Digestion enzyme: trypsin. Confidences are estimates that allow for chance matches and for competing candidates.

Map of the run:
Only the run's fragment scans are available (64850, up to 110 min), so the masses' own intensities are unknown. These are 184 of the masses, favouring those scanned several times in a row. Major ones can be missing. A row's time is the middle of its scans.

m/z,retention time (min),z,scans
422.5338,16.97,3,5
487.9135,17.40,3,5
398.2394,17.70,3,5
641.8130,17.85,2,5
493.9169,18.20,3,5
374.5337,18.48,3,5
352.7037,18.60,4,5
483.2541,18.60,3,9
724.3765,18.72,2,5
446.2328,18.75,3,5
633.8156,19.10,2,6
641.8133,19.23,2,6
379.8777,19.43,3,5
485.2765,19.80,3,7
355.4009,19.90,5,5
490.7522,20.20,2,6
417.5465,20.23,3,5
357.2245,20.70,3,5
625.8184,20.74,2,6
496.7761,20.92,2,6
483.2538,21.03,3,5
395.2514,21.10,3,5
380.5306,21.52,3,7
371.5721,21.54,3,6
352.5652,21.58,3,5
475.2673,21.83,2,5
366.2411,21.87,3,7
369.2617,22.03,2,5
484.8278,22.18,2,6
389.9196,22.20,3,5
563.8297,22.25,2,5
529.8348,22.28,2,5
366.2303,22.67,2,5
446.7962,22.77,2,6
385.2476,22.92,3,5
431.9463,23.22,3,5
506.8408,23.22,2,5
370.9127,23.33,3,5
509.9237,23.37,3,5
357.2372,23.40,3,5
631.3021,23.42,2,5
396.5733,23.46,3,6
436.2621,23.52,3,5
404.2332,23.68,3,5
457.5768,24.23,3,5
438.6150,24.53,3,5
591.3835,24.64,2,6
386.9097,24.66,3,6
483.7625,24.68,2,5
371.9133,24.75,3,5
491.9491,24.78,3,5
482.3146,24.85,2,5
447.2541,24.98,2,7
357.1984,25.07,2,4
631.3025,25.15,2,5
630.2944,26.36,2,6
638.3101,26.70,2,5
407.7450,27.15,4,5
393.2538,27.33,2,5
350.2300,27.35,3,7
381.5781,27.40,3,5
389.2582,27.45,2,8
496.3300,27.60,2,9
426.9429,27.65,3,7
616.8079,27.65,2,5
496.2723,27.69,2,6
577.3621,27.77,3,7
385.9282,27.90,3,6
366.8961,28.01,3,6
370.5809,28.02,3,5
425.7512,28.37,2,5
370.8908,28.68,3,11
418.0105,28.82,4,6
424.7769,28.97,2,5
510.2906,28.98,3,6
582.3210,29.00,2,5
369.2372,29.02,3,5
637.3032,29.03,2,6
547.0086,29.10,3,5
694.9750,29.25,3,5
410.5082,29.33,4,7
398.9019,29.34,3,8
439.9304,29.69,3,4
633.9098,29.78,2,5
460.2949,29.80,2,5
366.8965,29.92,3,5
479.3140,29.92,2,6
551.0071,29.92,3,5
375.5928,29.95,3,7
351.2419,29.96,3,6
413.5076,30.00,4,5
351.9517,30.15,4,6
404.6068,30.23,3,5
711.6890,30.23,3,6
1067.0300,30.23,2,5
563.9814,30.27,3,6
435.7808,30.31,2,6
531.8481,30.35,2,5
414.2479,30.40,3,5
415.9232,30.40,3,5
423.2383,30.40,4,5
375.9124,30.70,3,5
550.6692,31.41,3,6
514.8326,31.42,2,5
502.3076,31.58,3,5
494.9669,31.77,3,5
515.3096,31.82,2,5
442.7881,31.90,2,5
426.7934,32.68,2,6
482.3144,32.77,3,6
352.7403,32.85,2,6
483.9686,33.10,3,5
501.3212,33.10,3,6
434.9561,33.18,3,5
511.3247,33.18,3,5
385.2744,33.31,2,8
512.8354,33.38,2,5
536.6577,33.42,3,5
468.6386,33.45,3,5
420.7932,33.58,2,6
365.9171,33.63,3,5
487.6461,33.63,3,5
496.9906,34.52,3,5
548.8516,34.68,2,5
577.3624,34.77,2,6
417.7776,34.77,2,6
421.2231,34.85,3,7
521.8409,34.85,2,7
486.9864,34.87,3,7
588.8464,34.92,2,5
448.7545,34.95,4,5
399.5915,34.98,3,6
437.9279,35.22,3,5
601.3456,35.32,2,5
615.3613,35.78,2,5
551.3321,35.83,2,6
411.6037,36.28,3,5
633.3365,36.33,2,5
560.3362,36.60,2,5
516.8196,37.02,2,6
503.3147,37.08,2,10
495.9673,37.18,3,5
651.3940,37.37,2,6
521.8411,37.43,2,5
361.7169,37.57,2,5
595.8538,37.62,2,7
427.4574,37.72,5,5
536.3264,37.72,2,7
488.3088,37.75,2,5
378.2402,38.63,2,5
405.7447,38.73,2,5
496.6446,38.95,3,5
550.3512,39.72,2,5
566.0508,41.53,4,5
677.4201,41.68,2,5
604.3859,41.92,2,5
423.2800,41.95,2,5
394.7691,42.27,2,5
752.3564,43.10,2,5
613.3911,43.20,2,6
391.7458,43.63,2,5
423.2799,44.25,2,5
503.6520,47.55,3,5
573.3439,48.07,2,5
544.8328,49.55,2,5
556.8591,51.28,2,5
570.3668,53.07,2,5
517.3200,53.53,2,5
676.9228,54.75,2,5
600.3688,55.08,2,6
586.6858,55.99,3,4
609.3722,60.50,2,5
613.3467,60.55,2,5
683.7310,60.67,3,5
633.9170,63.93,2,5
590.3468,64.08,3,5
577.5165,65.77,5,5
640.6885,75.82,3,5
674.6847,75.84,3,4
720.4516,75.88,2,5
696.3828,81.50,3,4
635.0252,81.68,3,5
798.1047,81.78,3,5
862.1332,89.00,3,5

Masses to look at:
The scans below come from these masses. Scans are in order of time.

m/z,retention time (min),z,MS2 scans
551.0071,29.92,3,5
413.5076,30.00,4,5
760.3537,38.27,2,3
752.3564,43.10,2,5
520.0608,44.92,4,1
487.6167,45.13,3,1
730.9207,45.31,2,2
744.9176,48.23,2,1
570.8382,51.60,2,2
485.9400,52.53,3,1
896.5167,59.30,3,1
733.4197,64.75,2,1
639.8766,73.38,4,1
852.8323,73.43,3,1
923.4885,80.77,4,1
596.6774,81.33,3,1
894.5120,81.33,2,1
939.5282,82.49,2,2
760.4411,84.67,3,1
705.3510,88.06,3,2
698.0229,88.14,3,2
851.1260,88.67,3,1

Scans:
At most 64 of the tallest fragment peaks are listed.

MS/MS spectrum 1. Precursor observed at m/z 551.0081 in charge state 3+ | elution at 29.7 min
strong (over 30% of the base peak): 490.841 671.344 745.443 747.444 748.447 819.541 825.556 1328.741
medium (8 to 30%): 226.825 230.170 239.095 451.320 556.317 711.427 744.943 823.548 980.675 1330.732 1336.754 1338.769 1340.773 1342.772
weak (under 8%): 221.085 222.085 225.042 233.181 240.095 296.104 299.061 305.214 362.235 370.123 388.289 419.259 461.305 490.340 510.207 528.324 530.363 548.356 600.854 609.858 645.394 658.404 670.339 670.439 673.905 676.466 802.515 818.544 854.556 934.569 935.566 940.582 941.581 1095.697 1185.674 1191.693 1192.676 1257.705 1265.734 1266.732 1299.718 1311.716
Fragment ions:
  305.21 whole tag
  362.24 b1
  419.26 b2
  451.32 y1
  490.84 y3^2
  528.32 a3
  548.36 y4^2
  556.32 b3
  600.85 b6^2
  645.39 y6^2
  671.34 b4
  980.68 y3
  1095.70 y4
Best hit: [+304.2071]-GGHDPK[+304.2071]K[+304.2071], confident, 99%

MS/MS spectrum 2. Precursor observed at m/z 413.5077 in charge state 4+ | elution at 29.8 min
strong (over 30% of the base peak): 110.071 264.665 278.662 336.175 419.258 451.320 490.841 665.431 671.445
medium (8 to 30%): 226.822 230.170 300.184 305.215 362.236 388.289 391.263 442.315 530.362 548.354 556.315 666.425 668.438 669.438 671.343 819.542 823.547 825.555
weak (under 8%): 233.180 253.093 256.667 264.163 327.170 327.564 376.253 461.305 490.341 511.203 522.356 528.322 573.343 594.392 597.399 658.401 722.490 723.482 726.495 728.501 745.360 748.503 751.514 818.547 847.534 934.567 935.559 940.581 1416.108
The same neutral mass as scan 1, at another charge and at about the same time. Recurring here: that scan's b1, b2, b3, b4, y1, y3^2 and y4^2.
Fragment ions:
  110.07 H immonium
  253.09 internal-HD
  278.66 b3^2
  305.22 whole tag
  327.17 b4-18^2
  327.56 y3^3
  336.18 b4^2
  362.24 b1
  391.26 a2
  419.26 b2
  442.32 y2^2
  451.32 y1
  490.84 y3^2
  528.32 a3
  530.36 internal-PK[+304.2071]
  548.35 y4^2
  556.32 b3
  671.34 b4
Best hit: [+304.2071]-GGHDPK[+304.2071]K[+304.2071], confident, 99%

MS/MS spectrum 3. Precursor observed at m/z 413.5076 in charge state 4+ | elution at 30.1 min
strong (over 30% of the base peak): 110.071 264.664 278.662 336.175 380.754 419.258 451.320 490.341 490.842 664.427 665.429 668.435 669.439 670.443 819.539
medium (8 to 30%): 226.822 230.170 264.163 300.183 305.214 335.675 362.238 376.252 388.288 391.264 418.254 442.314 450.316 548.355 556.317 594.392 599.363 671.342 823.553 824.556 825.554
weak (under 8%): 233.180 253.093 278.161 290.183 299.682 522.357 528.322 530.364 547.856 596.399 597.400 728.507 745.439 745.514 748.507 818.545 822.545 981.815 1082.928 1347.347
The same precursor as scan 2 and at about the same time. Recurring here: scan 2's b3, b3^2, b4, b4^2, y1, y2^2, y3^2 and y4^2.
Fragment ions:
  110.07 H immonium
  278.66 b3^2
  305.21 whole tag
  336.18 b4^2
  362.24 b1
  391.26 a2
  419.26 b2
  442.31 y2^2
  451.32 y1
  490.84 y3^2
  528.32 a3
  548.36 y4^2
  556.32 b3
  671.34 b4
Best hit: [+304.2071]-GGHDPK[+304.2071]K[+304.2071], confident, 99%

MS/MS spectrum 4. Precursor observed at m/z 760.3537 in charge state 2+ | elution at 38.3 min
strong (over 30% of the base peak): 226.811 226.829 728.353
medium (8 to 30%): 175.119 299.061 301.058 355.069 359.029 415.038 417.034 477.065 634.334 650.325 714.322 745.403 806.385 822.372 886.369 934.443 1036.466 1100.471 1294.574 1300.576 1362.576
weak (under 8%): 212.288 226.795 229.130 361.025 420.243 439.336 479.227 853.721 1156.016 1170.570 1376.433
Fragment ions:
  175.12 y1
  420.24 b1
  634.33 b3
  650.33 y5-64
  714.32 y5
  728.35 parent-64^2
  806.39 b5
  822.37 y7-64
  886.37 y7
  934.44 b6
  1036.47 y9-64
  1100.47 y9
Best hit: [+304.2071]-DVDGDQTYM[+15.9949]R, confident, 99%

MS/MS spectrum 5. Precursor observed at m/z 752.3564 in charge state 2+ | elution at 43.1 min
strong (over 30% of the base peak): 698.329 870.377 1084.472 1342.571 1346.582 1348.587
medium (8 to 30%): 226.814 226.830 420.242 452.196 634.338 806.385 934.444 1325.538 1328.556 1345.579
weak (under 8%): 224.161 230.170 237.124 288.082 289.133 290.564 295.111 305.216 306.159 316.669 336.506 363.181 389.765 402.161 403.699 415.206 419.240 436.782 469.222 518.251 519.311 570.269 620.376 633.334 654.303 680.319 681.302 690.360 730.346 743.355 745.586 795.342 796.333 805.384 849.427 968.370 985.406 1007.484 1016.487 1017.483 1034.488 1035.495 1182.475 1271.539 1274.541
Against scan 4, this peptide measures about 15.99 Da lighter. Shared peaks include scan 4's b1, b3, b5 and b6. Shifted by that mass: scan 4's y5 to 698.33, y7 to 870.38, y9 to 1084.47.
Fragment ions:
  288.08 internal-DGD
  289.13 y2-17
  295.11 internal-YM
  305.22 whole tag
  306.16 y2
  402.16 internal-GDQT
  420.24 b1
  452.20 y3-17
  469.22 y3
  519.31 b2
  570.27 y4
  634.34 b3
  680.32 y5-18
  681.30 y5-17
  698.33 y5
  743.36 parent-18^2
  795.34 y6-18
  796.33 y6-17
  806.39 b5
  870.38 y7
  934.44 b6
  968.37 y8-17
  985.41 y8
  1017.48 b7-18
  1035.50 b7
  1084.47 y9
Best hit: [+304.2071]-DVDGDQTYMR, confident, 99%

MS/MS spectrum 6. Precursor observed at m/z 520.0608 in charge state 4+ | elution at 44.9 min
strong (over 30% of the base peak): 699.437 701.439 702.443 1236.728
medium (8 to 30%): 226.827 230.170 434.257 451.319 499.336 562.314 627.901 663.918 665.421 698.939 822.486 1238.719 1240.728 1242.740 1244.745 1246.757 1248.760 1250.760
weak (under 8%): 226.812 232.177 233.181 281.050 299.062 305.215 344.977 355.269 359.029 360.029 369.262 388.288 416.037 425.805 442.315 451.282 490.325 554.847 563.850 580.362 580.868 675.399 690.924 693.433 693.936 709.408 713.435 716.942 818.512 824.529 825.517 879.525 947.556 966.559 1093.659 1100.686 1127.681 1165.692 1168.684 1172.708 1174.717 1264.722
Fragment ions:
  305.22 whole tag
  434.26 b1
  442.32 y2^2
  451.32 y1
  499.34 y3^2
  562.31 b2
  580.87 y4^2
  675.40 b3
  822.49 y8^2
Best hit: [+304.2071]-EQINQYNK[+304.2071]K[+304.2071], probable, 90%

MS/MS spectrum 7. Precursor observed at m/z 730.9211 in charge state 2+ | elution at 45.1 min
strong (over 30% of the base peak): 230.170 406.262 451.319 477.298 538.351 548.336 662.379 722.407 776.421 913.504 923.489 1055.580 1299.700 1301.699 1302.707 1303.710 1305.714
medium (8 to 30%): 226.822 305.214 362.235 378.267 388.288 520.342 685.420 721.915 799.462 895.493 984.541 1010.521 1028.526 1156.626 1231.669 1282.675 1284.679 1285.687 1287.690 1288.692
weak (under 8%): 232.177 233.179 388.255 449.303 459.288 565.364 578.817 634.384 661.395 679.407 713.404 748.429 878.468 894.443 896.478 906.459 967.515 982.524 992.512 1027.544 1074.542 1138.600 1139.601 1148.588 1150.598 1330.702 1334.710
Fragment ions:
  305.21 whole tag
  378.27 a1
  406.26 b1
  449.30 a2
  451.32 y1
  459.29 b2-18
  477.30 b2
  520.34 a3
  538.35 y2
  548.34 b3
  634.38 a4
  662.38 b4
  685.42 y3
  721.92 parent-18^2
  722.41 parent-17^2
  748.43 a5
  776.42 b5
  799.46 y4
  895.49 y5-18
  896.48 y5-17
  906.46 b6-17
  913.50 y5
  923.49 b6
  967.52 y6-17
  982.52 a7
  984.54 y6
  992.51 b7-18
  1010.52 b7
  1055.58 y7
Best hit: [+304.2071]-TAANNFSK[+304.2071], confident, 99%

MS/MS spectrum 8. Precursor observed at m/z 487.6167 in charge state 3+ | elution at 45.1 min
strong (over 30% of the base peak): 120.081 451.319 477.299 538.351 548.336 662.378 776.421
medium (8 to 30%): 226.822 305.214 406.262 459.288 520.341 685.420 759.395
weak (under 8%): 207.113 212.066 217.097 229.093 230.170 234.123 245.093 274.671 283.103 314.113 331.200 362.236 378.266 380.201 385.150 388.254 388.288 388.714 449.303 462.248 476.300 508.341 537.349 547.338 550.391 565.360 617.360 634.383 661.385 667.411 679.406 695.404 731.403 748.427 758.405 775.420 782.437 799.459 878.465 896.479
Same neutral mass as scan 7, in a different charge state and at about the same time. Recurring here: that scan's b2, b3, b4, b5, y1, y2, y3 and y4.
Fragment ions:
  120.08 F immonium
  229.09 internal-NN
  305.21 whole tag
  378.27 a1
  406.26 b1
  449.30 a2
  451.32 y1
  459.29 b2-18
  477.30 b2
  520.34 a3
  538.35 y2
  548.34 b3
  634.38 a4
  662.38 b4
  667.41 y3-18
  685.42 y3
  748.43 a5
  758.41 b5-18
  759.40 b5-17
  776.42 b5
  782.44 y4-17
  799.46 y4
  896.48 y5-17
Best hit: [+304.2071]-TAANNFSK[+304.2071], confident, 99%

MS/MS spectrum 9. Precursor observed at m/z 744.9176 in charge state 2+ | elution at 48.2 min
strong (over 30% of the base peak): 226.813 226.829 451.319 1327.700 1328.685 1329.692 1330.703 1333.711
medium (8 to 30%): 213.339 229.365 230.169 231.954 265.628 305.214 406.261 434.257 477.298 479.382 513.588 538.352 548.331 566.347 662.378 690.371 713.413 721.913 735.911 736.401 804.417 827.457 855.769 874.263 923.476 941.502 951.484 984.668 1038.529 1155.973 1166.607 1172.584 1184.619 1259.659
Against scan 8, this peptide measures about 27.99 Da heavier. Shared peaks include that scan's b1, b2, b3, b4 and y1. Moved by the same mass: scan 8's y2 to 566.35, y3 to 713.41, y4 to 827.46.
Fragment ions:
  305.21 whole tag
  406.26 b1
  451.32 y1
  477.30 b2
  548.33 b3
  566.35 y2
  662.38 b4
  713.41 y3
  735.91 parent-18^2
  736.40 parent-17^2
  827.46 y4
  941.50 y5
Best hit: [+304.2071]-TAANNFS[+27.9949]K[+304.2071], likely, 75%

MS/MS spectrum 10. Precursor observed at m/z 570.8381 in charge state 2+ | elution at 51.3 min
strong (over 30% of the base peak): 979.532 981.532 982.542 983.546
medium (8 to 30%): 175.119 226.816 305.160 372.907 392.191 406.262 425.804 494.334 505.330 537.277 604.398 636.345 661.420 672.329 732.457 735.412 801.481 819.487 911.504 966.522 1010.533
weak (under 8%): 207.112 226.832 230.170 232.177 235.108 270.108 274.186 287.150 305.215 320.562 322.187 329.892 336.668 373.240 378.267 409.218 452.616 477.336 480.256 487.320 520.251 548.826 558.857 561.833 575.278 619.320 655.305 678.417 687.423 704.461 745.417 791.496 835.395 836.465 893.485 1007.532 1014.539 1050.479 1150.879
Fragment ions:
  175.12 y1
  305.16 y2-17
  305.22 whole tag
  322.19 y2
  378.27 a1
  392.19 y3-17
  406.26 b1
  409.22 y3
  477.34 a2
  480.26 y4
  487.32 b2-18
  505.33 b2
  520.25 y5-17
  537.28 y5
  561.83 parent-18^2
  604.40 b3
  619.32 y6-17
  636.35 y6
  661.42 b4
  704.46 a5
  732.46 b5
  735.41 y7
  791.50 a6
  801.48 b6-18
  819.49 b6
Best hit: [+304.2071]-TVVGASFR, confident, 99%

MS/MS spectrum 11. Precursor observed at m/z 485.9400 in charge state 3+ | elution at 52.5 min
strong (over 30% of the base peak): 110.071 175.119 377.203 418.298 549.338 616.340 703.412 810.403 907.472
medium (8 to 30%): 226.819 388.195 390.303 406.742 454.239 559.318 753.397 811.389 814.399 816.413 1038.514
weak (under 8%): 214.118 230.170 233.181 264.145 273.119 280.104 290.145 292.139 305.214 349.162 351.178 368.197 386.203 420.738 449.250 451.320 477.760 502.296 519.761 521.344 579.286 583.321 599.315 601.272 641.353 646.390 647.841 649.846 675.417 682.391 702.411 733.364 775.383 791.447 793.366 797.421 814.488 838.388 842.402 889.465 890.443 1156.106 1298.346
Fragment ions:
  110.07 H immonium
  175.12 y1
  214.12 internal-GGV
  273.12 y2-17
  290.15 y2
  292.14 internal-PGH
  305.21 whole tag
  349.16 internal-PGHG
  351.18 internal-HGGV
  368.20 y7-18^2
  377.20 y7^2
  386.20 y3-17
  390.30 a1
  418.30 b1
  420.74 b5^2
  449.25 b6^2
  454.24 y9^2
  477.76 b7^2
  502.30 y4
  519.76 y10^2
  521.34 a2
  549.34 b2
  559.32 y5
  599.32 y6-17
  616.34 y6
  641.35 b10^2
  646.39 b3
  675.42 a4
  703.41 b4
  753.40 y7
  889.47 y9-18
  890.44 y9-17
  907.47 y9
  1038.51 y10
Best hit: [+304.2071]-IMPGHGGVLDR, confident, 99%

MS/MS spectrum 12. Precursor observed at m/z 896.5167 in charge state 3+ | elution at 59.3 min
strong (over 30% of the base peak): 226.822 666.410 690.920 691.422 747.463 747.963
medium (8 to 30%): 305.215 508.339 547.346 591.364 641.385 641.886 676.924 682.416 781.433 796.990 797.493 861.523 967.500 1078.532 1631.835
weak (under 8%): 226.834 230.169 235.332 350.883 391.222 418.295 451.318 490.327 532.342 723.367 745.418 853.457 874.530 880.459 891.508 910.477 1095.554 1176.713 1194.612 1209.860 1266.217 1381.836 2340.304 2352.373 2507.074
Fragment ions:
  305.22 whole tag
  391.22 y5^2
  418.30 b1
  451.32 y1
  490.33 y2-18
  508.34 y2
  547.35 b5^2
  641.39 b7^2
  641.89 b7^2 M+1
  666.41 y4
  682.42 b8-17^2
  690.92 b8^2
  691.42 b8^2 M+1
  745.42 y12-18^2
  747.46 b9^2
  781.43 y5
  796.99 b10^2
  797.49 b10^2 M+1
  910.48 y6
  967.50 y7
  1078.53 y8-17
  1095.55 y8
  1194.61 y9
Best hit: [+304.2071]-IK[+304.2071]GADSTVLVQGEN[+0.9840]GTGK[+304.2071], confident, 99%

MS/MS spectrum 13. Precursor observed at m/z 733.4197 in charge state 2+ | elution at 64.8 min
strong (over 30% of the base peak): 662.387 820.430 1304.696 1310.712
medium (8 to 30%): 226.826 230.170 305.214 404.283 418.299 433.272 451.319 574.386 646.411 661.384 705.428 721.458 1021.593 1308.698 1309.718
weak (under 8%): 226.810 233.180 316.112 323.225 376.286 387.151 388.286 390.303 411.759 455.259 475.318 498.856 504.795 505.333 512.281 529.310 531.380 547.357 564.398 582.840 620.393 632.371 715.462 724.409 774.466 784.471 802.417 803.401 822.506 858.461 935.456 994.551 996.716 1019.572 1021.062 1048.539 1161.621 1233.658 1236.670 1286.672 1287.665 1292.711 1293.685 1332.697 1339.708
Fragment ions:
  305.21 whole tag
  390.30 a1
  418.30 b1
  455.26 y4-17
  512.28 y5-17
  529.31 y5
  531.38 b2
  646.41 b3
  724.41 parent-18^2
  774.47 b4
  802.42 y7-18
  803.40 y7-17
  820.43 y7
  935.46 y8
  994.55 b6
  1048.54 y9
Best hit: [+304.2071]-LIDQYGPISR, confident, 99%

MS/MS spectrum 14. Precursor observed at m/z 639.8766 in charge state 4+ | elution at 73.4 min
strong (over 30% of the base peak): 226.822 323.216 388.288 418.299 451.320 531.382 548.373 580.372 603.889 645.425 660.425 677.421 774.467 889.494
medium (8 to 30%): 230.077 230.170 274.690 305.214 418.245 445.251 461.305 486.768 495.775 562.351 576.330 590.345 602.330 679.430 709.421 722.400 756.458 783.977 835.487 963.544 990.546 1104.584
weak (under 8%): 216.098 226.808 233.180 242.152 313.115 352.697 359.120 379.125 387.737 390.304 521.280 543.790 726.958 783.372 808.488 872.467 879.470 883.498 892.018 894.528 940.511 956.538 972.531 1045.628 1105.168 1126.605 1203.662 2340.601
Fragment ions:
  216.10 internal-TN
  230.08 internal-ND
  274.69 y2^2
  305.21 whole tag
  323.22 y3^2
  359.12 internal-END
  387.74 y4^2
  390.30 a1
  418.30 b1
  451.32 y1
  531.38 b2
  548.37 y2
  562.35 internal-K[+304.2071]E
  603.89 y5^2
  645.43 y3
  660.43 b3
  677.42 y6^2
  709.42 internal-FK[+304.2071]E
  726.96 y7^2
  756.46 b4-18
  774.47 b4
  783.98 y8^2
  808.49 internal-VFK[+304.2071]E
  872.47 b5-17
  883.50 b10-17^2
  889.49 b5
  892.02 b10^2
  956.54 b11^2
  972.53 b6-18
  990.55 b6
  1104.58 b7
  1203.66 b8
Best hit: [+304.2071]-LLENDTNVFK[+304.2071]EPPK[+304.2071], confident, 99%

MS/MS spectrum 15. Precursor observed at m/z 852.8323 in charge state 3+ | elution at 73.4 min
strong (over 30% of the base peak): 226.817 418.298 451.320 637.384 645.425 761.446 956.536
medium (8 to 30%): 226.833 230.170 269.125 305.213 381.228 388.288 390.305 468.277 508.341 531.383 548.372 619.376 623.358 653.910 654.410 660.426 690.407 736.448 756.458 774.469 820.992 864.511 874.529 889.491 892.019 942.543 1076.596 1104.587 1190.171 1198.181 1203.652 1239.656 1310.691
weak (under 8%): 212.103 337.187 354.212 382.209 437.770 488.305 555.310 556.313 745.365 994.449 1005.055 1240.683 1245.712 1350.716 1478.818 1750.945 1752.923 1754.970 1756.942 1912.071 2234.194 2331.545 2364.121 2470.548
The same neutral mass as scan 14, in a different charge state and at about the same time. Recurring here: that scan's b5, b7, b8, b10^2, b11^2, y1, y2 and y3.
Fragment ions:
  305.21 whole tag
  390.31 a1
  418.30 b1
  451.32 y1
  531.38 b2
  548.37 y2
  645.43 y3
  660.43 b3
  756.46 b4-18
  774.47 b4
  889.49 b5
  892.02 b10^2
  956.54 b11^2
  1005.06 b12^2
  1076.60 a7
  1104.59 b7
  1203.65 b8
  1350.72 b9
  1912.07 b11
Best hit: [+304.2071]-LLENDTNVFK[+304.2071]EPPK[+304.2071], confident, 99%

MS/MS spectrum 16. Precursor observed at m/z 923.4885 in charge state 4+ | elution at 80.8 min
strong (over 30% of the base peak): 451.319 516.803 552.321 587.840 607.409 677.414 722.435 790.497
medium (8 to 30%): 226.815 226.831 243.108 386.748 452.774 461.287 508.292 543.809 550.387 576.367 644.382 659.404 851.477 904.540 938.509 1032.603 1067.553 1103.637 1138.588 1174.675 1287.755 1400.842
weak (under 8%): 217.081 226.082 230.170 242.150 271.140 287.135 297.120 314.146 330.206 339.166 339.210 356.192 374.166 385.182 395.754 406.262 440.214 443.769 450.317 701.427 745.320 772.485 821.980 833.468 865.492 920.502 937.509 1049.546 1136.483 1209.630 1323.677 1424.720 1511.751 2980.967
Fragment ions:
  217.08 internal-ES
  242.15 internal-LQ
  243.11 internal-NQ
  271.14 internal-QAA
  287.14 internal-TNA
  314.15 internal-NQA
  356.19 internal-LNQ
  374.17 internal-STNA
  385.18 internal-NQAA
  406.26 b1
  451.32 y1
  550.39 y2
  576.37 b3
  607.41 y3
  659.40 b4-18
  677.41 b4
  722.44 y4
  772.49 b5-18
  790.50 b5
  833.47 y5-18
  851.48 y5
  904.54 b6
  920.50 y6-18
  938.51 y6
  1032.60 b7
  1049.55 y7-18
  1067.55 y7
  1103.64 b8
  1138.59 y8
  1174.68 b9
  1209.63 y9
  1287.76 b10
  1323.68 y10
  1400.84 b11
  1424.72 y11
  1511.75 y12
Best hit: [+304.2071]-TVATLNQAALLQNSYSSLSTNAAESEDGVK[+304.2071], confident, 99%

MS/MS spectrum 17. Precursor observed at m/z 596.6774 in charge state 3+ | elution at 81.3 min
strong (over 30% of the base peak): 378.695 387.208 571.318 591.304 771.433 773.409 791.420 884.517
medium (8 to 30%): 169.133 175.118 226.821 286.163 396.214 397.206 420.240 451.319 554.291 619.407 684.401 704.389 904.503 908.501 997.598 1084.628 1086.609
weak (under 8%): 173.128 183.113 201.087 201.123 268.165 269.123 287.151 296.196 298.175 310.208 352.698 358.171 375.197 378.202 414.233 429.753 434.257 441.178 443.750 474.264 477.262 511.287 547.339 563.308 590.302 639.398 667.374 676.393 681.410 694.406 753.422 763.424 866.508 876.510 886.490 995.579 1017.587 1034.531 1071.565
Fragment ions:
  173.13 internal-IS-28
  175.12 y1
  183.11 internal-IS-18
  201.09 internal-AE
  201.12 internal-IS
  268.17 internal-PVA
  286.16 y5^2
  298.18 internal-SLP
  358.17 y3-17
  375.20 y3
  397.21 internal-PVAE
  420.24 b1
  474.26 y4
  477.26 b2
  554.29 y5-17
  563.31 a3
  571.32 y5
  591.30 b3
  667.37 y6-17
  676.39 a4
  684.40 y6
  704.39 b4
  753.42 y7-18
  763.42 a5
  771.43 y7
  773.41 b5-18
  791.42 b5
  866.51 y8-18
  876.51 a6
  884.52 y8
  886.49 b6-18
  904.50 b6
  997.60 y9
  1017.59 b7
  1084.63 y10
  1086.61 b8-18
Best hit: [+304.2071]-DGNISLLSLPVAER, confident, 99%

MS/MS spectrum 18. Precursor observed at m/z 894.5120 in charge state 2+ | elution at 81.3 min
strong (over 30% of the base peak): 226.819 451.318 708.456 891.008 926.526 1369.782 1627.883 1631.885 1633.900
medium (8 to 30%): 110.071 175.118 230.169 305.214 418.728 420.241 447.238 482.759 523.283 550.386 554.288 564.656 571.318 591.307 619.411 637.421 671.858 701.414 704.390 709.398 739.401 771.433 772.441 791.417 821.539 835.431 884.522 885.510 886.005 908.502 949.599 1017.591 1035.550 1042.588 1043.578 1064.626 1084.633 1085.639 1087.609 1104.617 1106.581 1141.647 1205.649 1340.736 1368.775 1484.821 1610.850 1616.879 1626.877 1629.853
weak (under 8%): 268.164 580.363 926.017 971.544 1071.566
The same neutral mass as scan 17, in a different charge state and at about the same time. The peaks in common include scan 17's b4, b5, b7, y1, y5, y7, y8 and y10.
Fragment ions:
  175.12 y1
  305.21 whole tag
  420.24 b1
  554.29 y5-17
  571.32 y5
  591.31 b3
  704.39 b4
  771.43 y7
  791.42 b5
  884.52 y8
  885.51 parent-18^2
  886.01 parent-17^2
  1017.59 b7
  1084.63 y10
  1087.61 b8-17
  1104.62 b8
  1368.78 y13
Best hit: [+304.2071]-DGNISLLSLPVAER, confident, 99%

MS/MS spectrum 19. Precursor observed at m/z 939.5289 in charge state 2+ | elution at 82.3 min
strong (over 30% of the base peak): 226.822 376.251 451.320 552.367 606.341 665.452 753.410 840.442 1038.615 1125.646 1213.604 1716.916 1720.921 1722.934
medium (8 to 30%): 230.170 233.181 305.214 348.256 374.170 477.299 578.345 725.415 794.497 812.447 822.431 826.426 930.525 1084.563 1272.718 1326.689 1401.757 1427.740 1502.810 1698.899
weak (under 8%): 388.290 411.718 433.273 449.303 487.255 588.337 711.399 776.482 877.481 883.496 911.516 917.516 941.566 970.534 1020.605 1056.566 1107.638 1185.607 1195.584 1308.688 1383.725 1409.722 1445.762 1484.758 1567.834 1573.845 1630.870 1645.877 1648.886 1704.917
Fragment ions:
  305.21 whole tag
  348.26 a1
  374.17 internal-PFE
  376.25 b1
  449.30 a2
  451.32 y1
  477.30 b2
  487.26 internal-PFEL
  552.37 y2
  578.35 a3
  588.34 b3-18
  606.34 b3
  665.45 y3
  725.42 a4
  753.41 b4
  776.48 y4-18
  794.50 y4
  812.45 a5
  822.43 b5-18
  840.44 b5
  930.53 parent-18^2
  941.57 y5
  1020.61 y6-18
  1038.62 y6
  1056.57 a7
  1084.56 b7
  1107.64 y7-18
  1125.65 y7
  1185.61 a8
  1213.60 b8
  1272.72 y8
  1308.69 b9-18
  1326.69 b9
  1401.76 y9
  1409.72 b10-18
  1427.74 b10
  1502.81 y10
Best hit: [+304.2071]-ATEFSPFELTK[+304.2071], confident, 99%

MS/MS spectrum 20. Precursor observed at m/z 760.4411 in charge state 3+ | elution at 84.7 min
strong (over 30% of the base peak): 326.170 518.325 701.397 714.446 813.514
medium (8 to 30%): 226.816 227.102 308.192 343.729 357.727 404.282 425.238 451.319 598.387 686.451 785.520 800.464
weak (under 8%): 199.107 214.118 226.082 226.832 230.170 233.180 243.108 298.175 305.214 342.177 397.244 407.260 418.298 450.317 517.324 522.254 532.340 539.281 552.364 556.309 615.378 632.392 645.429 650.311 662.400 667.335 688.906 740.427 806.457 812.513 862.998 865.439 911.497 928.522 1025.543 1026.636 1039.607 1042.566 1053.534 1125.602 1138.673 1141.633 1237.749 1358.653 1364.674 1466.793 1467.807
Fragment ions:
  199.11 internal-PE-28
  214.12 internal-VN
  227.10 internal-PE
  243.11 internal-NQ
  305.21 whole tag
  326.17 internal-VPE
  342.18 internal-VNQ
  404.28 b1
  425.24 internal-VVPE
  451.32 y1
  518.33 b2
  539.28 internal-PEVVN
  598.39 y2
  615.38 b3
  667.34 internal-PEVVNQ
  686.45 a4
  701.40 y3
  714.45 b4
  785.52 a5
  800.46 y4
  813.51 b5
  911.50 y5-17
  928.52 y5
  1025.54 y6-17
  1039.61 b7
  1042.57 y6
  1138.67 b8
  1141.63 y7
  1237.75 b9
  1466.79 y10
  1467.81 y10 M+1
Best hit: [+304.2071]-VNPVVPEVVNQVCFK[+304.2071], confident, 99%

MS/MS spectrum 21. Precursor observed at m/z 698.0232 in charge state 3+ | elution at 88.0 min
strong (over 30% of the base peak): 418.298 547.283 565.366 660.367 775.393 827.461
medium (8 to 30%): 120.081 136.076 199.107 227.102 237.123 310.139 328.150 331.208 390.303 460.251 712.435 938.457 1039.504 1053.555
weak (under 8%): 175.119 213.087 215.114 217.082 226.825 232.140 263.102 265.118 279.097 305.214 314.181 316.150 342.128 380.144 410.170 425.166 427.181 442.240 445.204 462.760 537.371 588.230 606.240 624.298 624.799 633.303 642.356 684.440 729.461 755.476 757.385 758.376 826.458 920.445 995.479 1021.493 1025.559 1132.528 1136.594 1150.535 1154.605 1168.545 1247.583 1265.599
Fragment ions:
  120.08 F immonium
  136.08 Y immonium
  175.12 y1
  199.11 internal-PE-28
  213.09 internal-DP
  215.11 y2-17
  217.08 internal-SE
  227.10 internal-PE
  232.14 y2
  237.12 internal-TY-28
  263.10 internal-FD
  265.12 internal-TY
  279.10 internal-YD
  305.21 whole tag
  310.14 internal-PET-18
  314.18 y3-17
  316.15 internal-DLS
  328.15 internal-PET
  331.21 y3
  342.13 internal-DPE
  380.14 internal-TYD
  390.30 a1
  410.17 internal-FFD
  418.30 b1
  442.24 y4-18
  460.25 y4
  537.37 a2
  547.28 y5
  565.37 b2
  606.24 internal-PETYD
  624.30 y11-18^2
  624.80 y11-18^2 M+1
  633.30 y11^2
  642.36 y6-18
  660.37 y6
  684.44 a3
  712.44 b3
  757.39 y7-18
  775.39 y7
  827.46 b4
  920.45 y8-18
  938.46 y8
  1021.49 y9-18
  1025.56 a6
  1039.50 y9
  1053.56 b6
  1136.59 b7-18
  1150.54 y10-18
  1154.61 b7
  1168.55 y10
  1247.58 y11-18
  1265.60 y11
Best hit: [+304.2071]-LFFDPETYDLSEVGR, confident, 99%

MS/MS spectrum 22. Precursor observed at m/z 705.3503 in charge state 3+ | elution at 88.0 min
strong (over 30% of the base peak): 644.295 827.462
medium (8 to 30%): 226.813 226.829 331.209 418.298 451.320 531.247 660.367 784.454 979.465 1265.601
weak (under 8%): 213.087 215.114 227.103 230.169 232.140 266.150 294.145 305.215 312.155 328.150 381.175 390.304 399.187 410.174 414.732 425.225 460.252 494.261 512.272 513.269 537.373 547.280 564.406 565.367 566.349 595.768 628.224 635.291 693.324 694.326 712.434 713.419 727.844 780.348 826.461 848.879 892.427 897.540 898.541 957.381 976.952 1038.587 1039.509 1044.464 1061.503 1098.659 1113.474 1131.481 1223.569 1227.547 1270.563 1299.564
Relative to scan 21, this peptide measures about 21.98 Da heavier. Recurring here: scan 21's b2, b3, b4, y2, y3, y4, y5 and y6. Shifted by that mass, divided by the ion's charge: that scan's y11^2 to 644.30.
Fragment ions:
  213.09 internal-DP
  215.11 y2-17
  227.10 internal-PE
  232.14 y2
  305.22 whole tag
  328.15 internal-PET
  331.21 y3
  390.30 a1
  399.19 y7^2
  410.17 internal-FFD
  418.30 b1
  460.25 y4
  531.25 y9^2
  537.37 a2
  547.28 y5
  565.37 b2
  595.77 y10^2
  628.22 internal-PETYD[+21.9819]
  635.29 y11-18^2
  644.30 y11^2
  660.37 y6
  712.43 b3
  780.35 y7-17
  827.46 b4
  848.88 y14^2
  1044.46 y9-17
  1270.56 y11-17
Best hit: [+304.2071]-LFFDPETYDLSEVGR plus a sodium ion in place of a proton (+21.982 Da), site not determined, probable, 90%

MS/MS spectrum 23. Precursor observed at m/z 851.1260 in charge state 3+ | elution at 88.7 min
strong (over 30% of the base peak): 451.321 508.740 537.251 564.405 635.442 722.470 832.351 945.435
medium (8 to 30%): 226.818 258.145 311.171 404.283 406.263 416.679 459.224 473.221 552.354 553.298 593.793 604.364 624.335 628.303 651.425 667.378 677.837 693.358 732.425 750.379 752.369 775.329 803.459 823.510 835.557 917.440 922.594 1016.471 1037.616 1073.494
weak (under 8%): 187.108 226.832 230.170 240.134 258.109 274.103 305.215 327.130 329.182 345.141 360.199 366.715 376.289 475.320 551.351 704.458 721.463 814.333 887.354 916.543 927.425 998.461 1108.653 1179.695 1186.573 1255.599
Fragment ions:
  187.11 internal-SV
  240.13 internal-GLS-18
  258.11 internal-AAD
  258.15 internal-GLS
  274.10 internal-ADS
  305.22 whole tag
  329.18 internal-AGLS
  345.14 internal-AADS
  406.26 b1
  451.32 y1
  553.30 b2
  564.41 y2
  624.34 b3
  635.44 y3
  704.46 y4-18
  722.47 y4
  775.33 b4
  814.33 b5-18
  832.35 b5
  835.56 y5
  917.44 a6
  922.59 y6
  927.43 b6-18
  945.44 b6
  998.46 b7-18
  1016.47 b7
  1037.62 y7
  1073.49 b8
  1108.65 y8
  1179.70 y9
  1186.57 b9
  1255.60 b10-18
Best hit: [+304.2071]-TM[+15.9949]AC[+47.9847]GIAGLSVAADSLSAIK[+304.2071], probable, 90%

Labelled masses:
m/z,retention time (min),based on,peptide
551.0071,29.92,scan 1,[+304.2071]-GGHDPK[+304.2071]K[+304.2071]
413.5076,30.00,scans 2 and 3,[+304.2071]-GGHDPK[+304.2071]K[+304.2071]
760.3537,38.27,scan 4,[+304.2071]-DVDGDQTYM[+15.9949]R
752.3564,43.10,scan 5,[+304.2071]-DVDGDQTYMR
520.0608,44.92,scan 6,[+304.2071]-EQINQYNK[+304.2071]K[+304.2071]
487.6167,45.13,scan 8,[+304.2071]-TAANNFSK[+304.2071]
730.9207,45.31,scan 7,[+304.2071]-TAANNFSK[+304.2071]
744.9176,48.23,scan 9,[+304.2071]-TAANNFS[+27.9949]K[+304.2071] (uncertain)
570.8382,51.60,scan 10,[+304.2071]-TVVGASFR
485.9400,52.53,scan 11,[+304.2071]-IMPGHGGVLDR
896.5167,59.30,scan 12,[+304.2071]-IK[+304.2071]GADSTVLVQGEN[+0.9840]GTGK[+304.2071]
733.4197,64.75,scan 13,[+304.2071]-LIDQYGPISR
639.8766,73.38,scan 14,[+304.2071]-LLENDTNVFK[+304.2071]EPPK[+304.2071]
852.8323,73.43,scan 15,[+304.2071]-LLENDTNVFK[+304.2071]EPPK[+304.2071]
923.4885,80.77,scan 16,[+304.2071]-TVATLNQAALLQNSYSSLSTNAAESEDGVK[+304.2071]
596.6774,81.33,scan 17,[+304.2071]-DGNISLLSLPVAER
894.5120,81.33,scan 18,[+304.2071]-DGNISLLSLPVAER
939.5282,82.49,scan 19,[+304.2071]-ATEFSPFELTK[+304.2071]
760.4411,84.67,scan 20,[+304.2071]-VNPVVPEVVNQVCFK[+304.2071]
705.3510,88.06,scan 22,[+304.2071]-LFFDPETYDLSEVGR with a sodium ion in place of a proton (+21.982 Da) (unlocalised)
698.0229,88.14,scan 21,[+304.2071]-LFFDPETYDLSEVGR
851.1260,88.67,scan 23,[+304.2071]-TM[+15.9949]AC[+47.9847]GIAGLSVAADSLSAIK[+304.2071]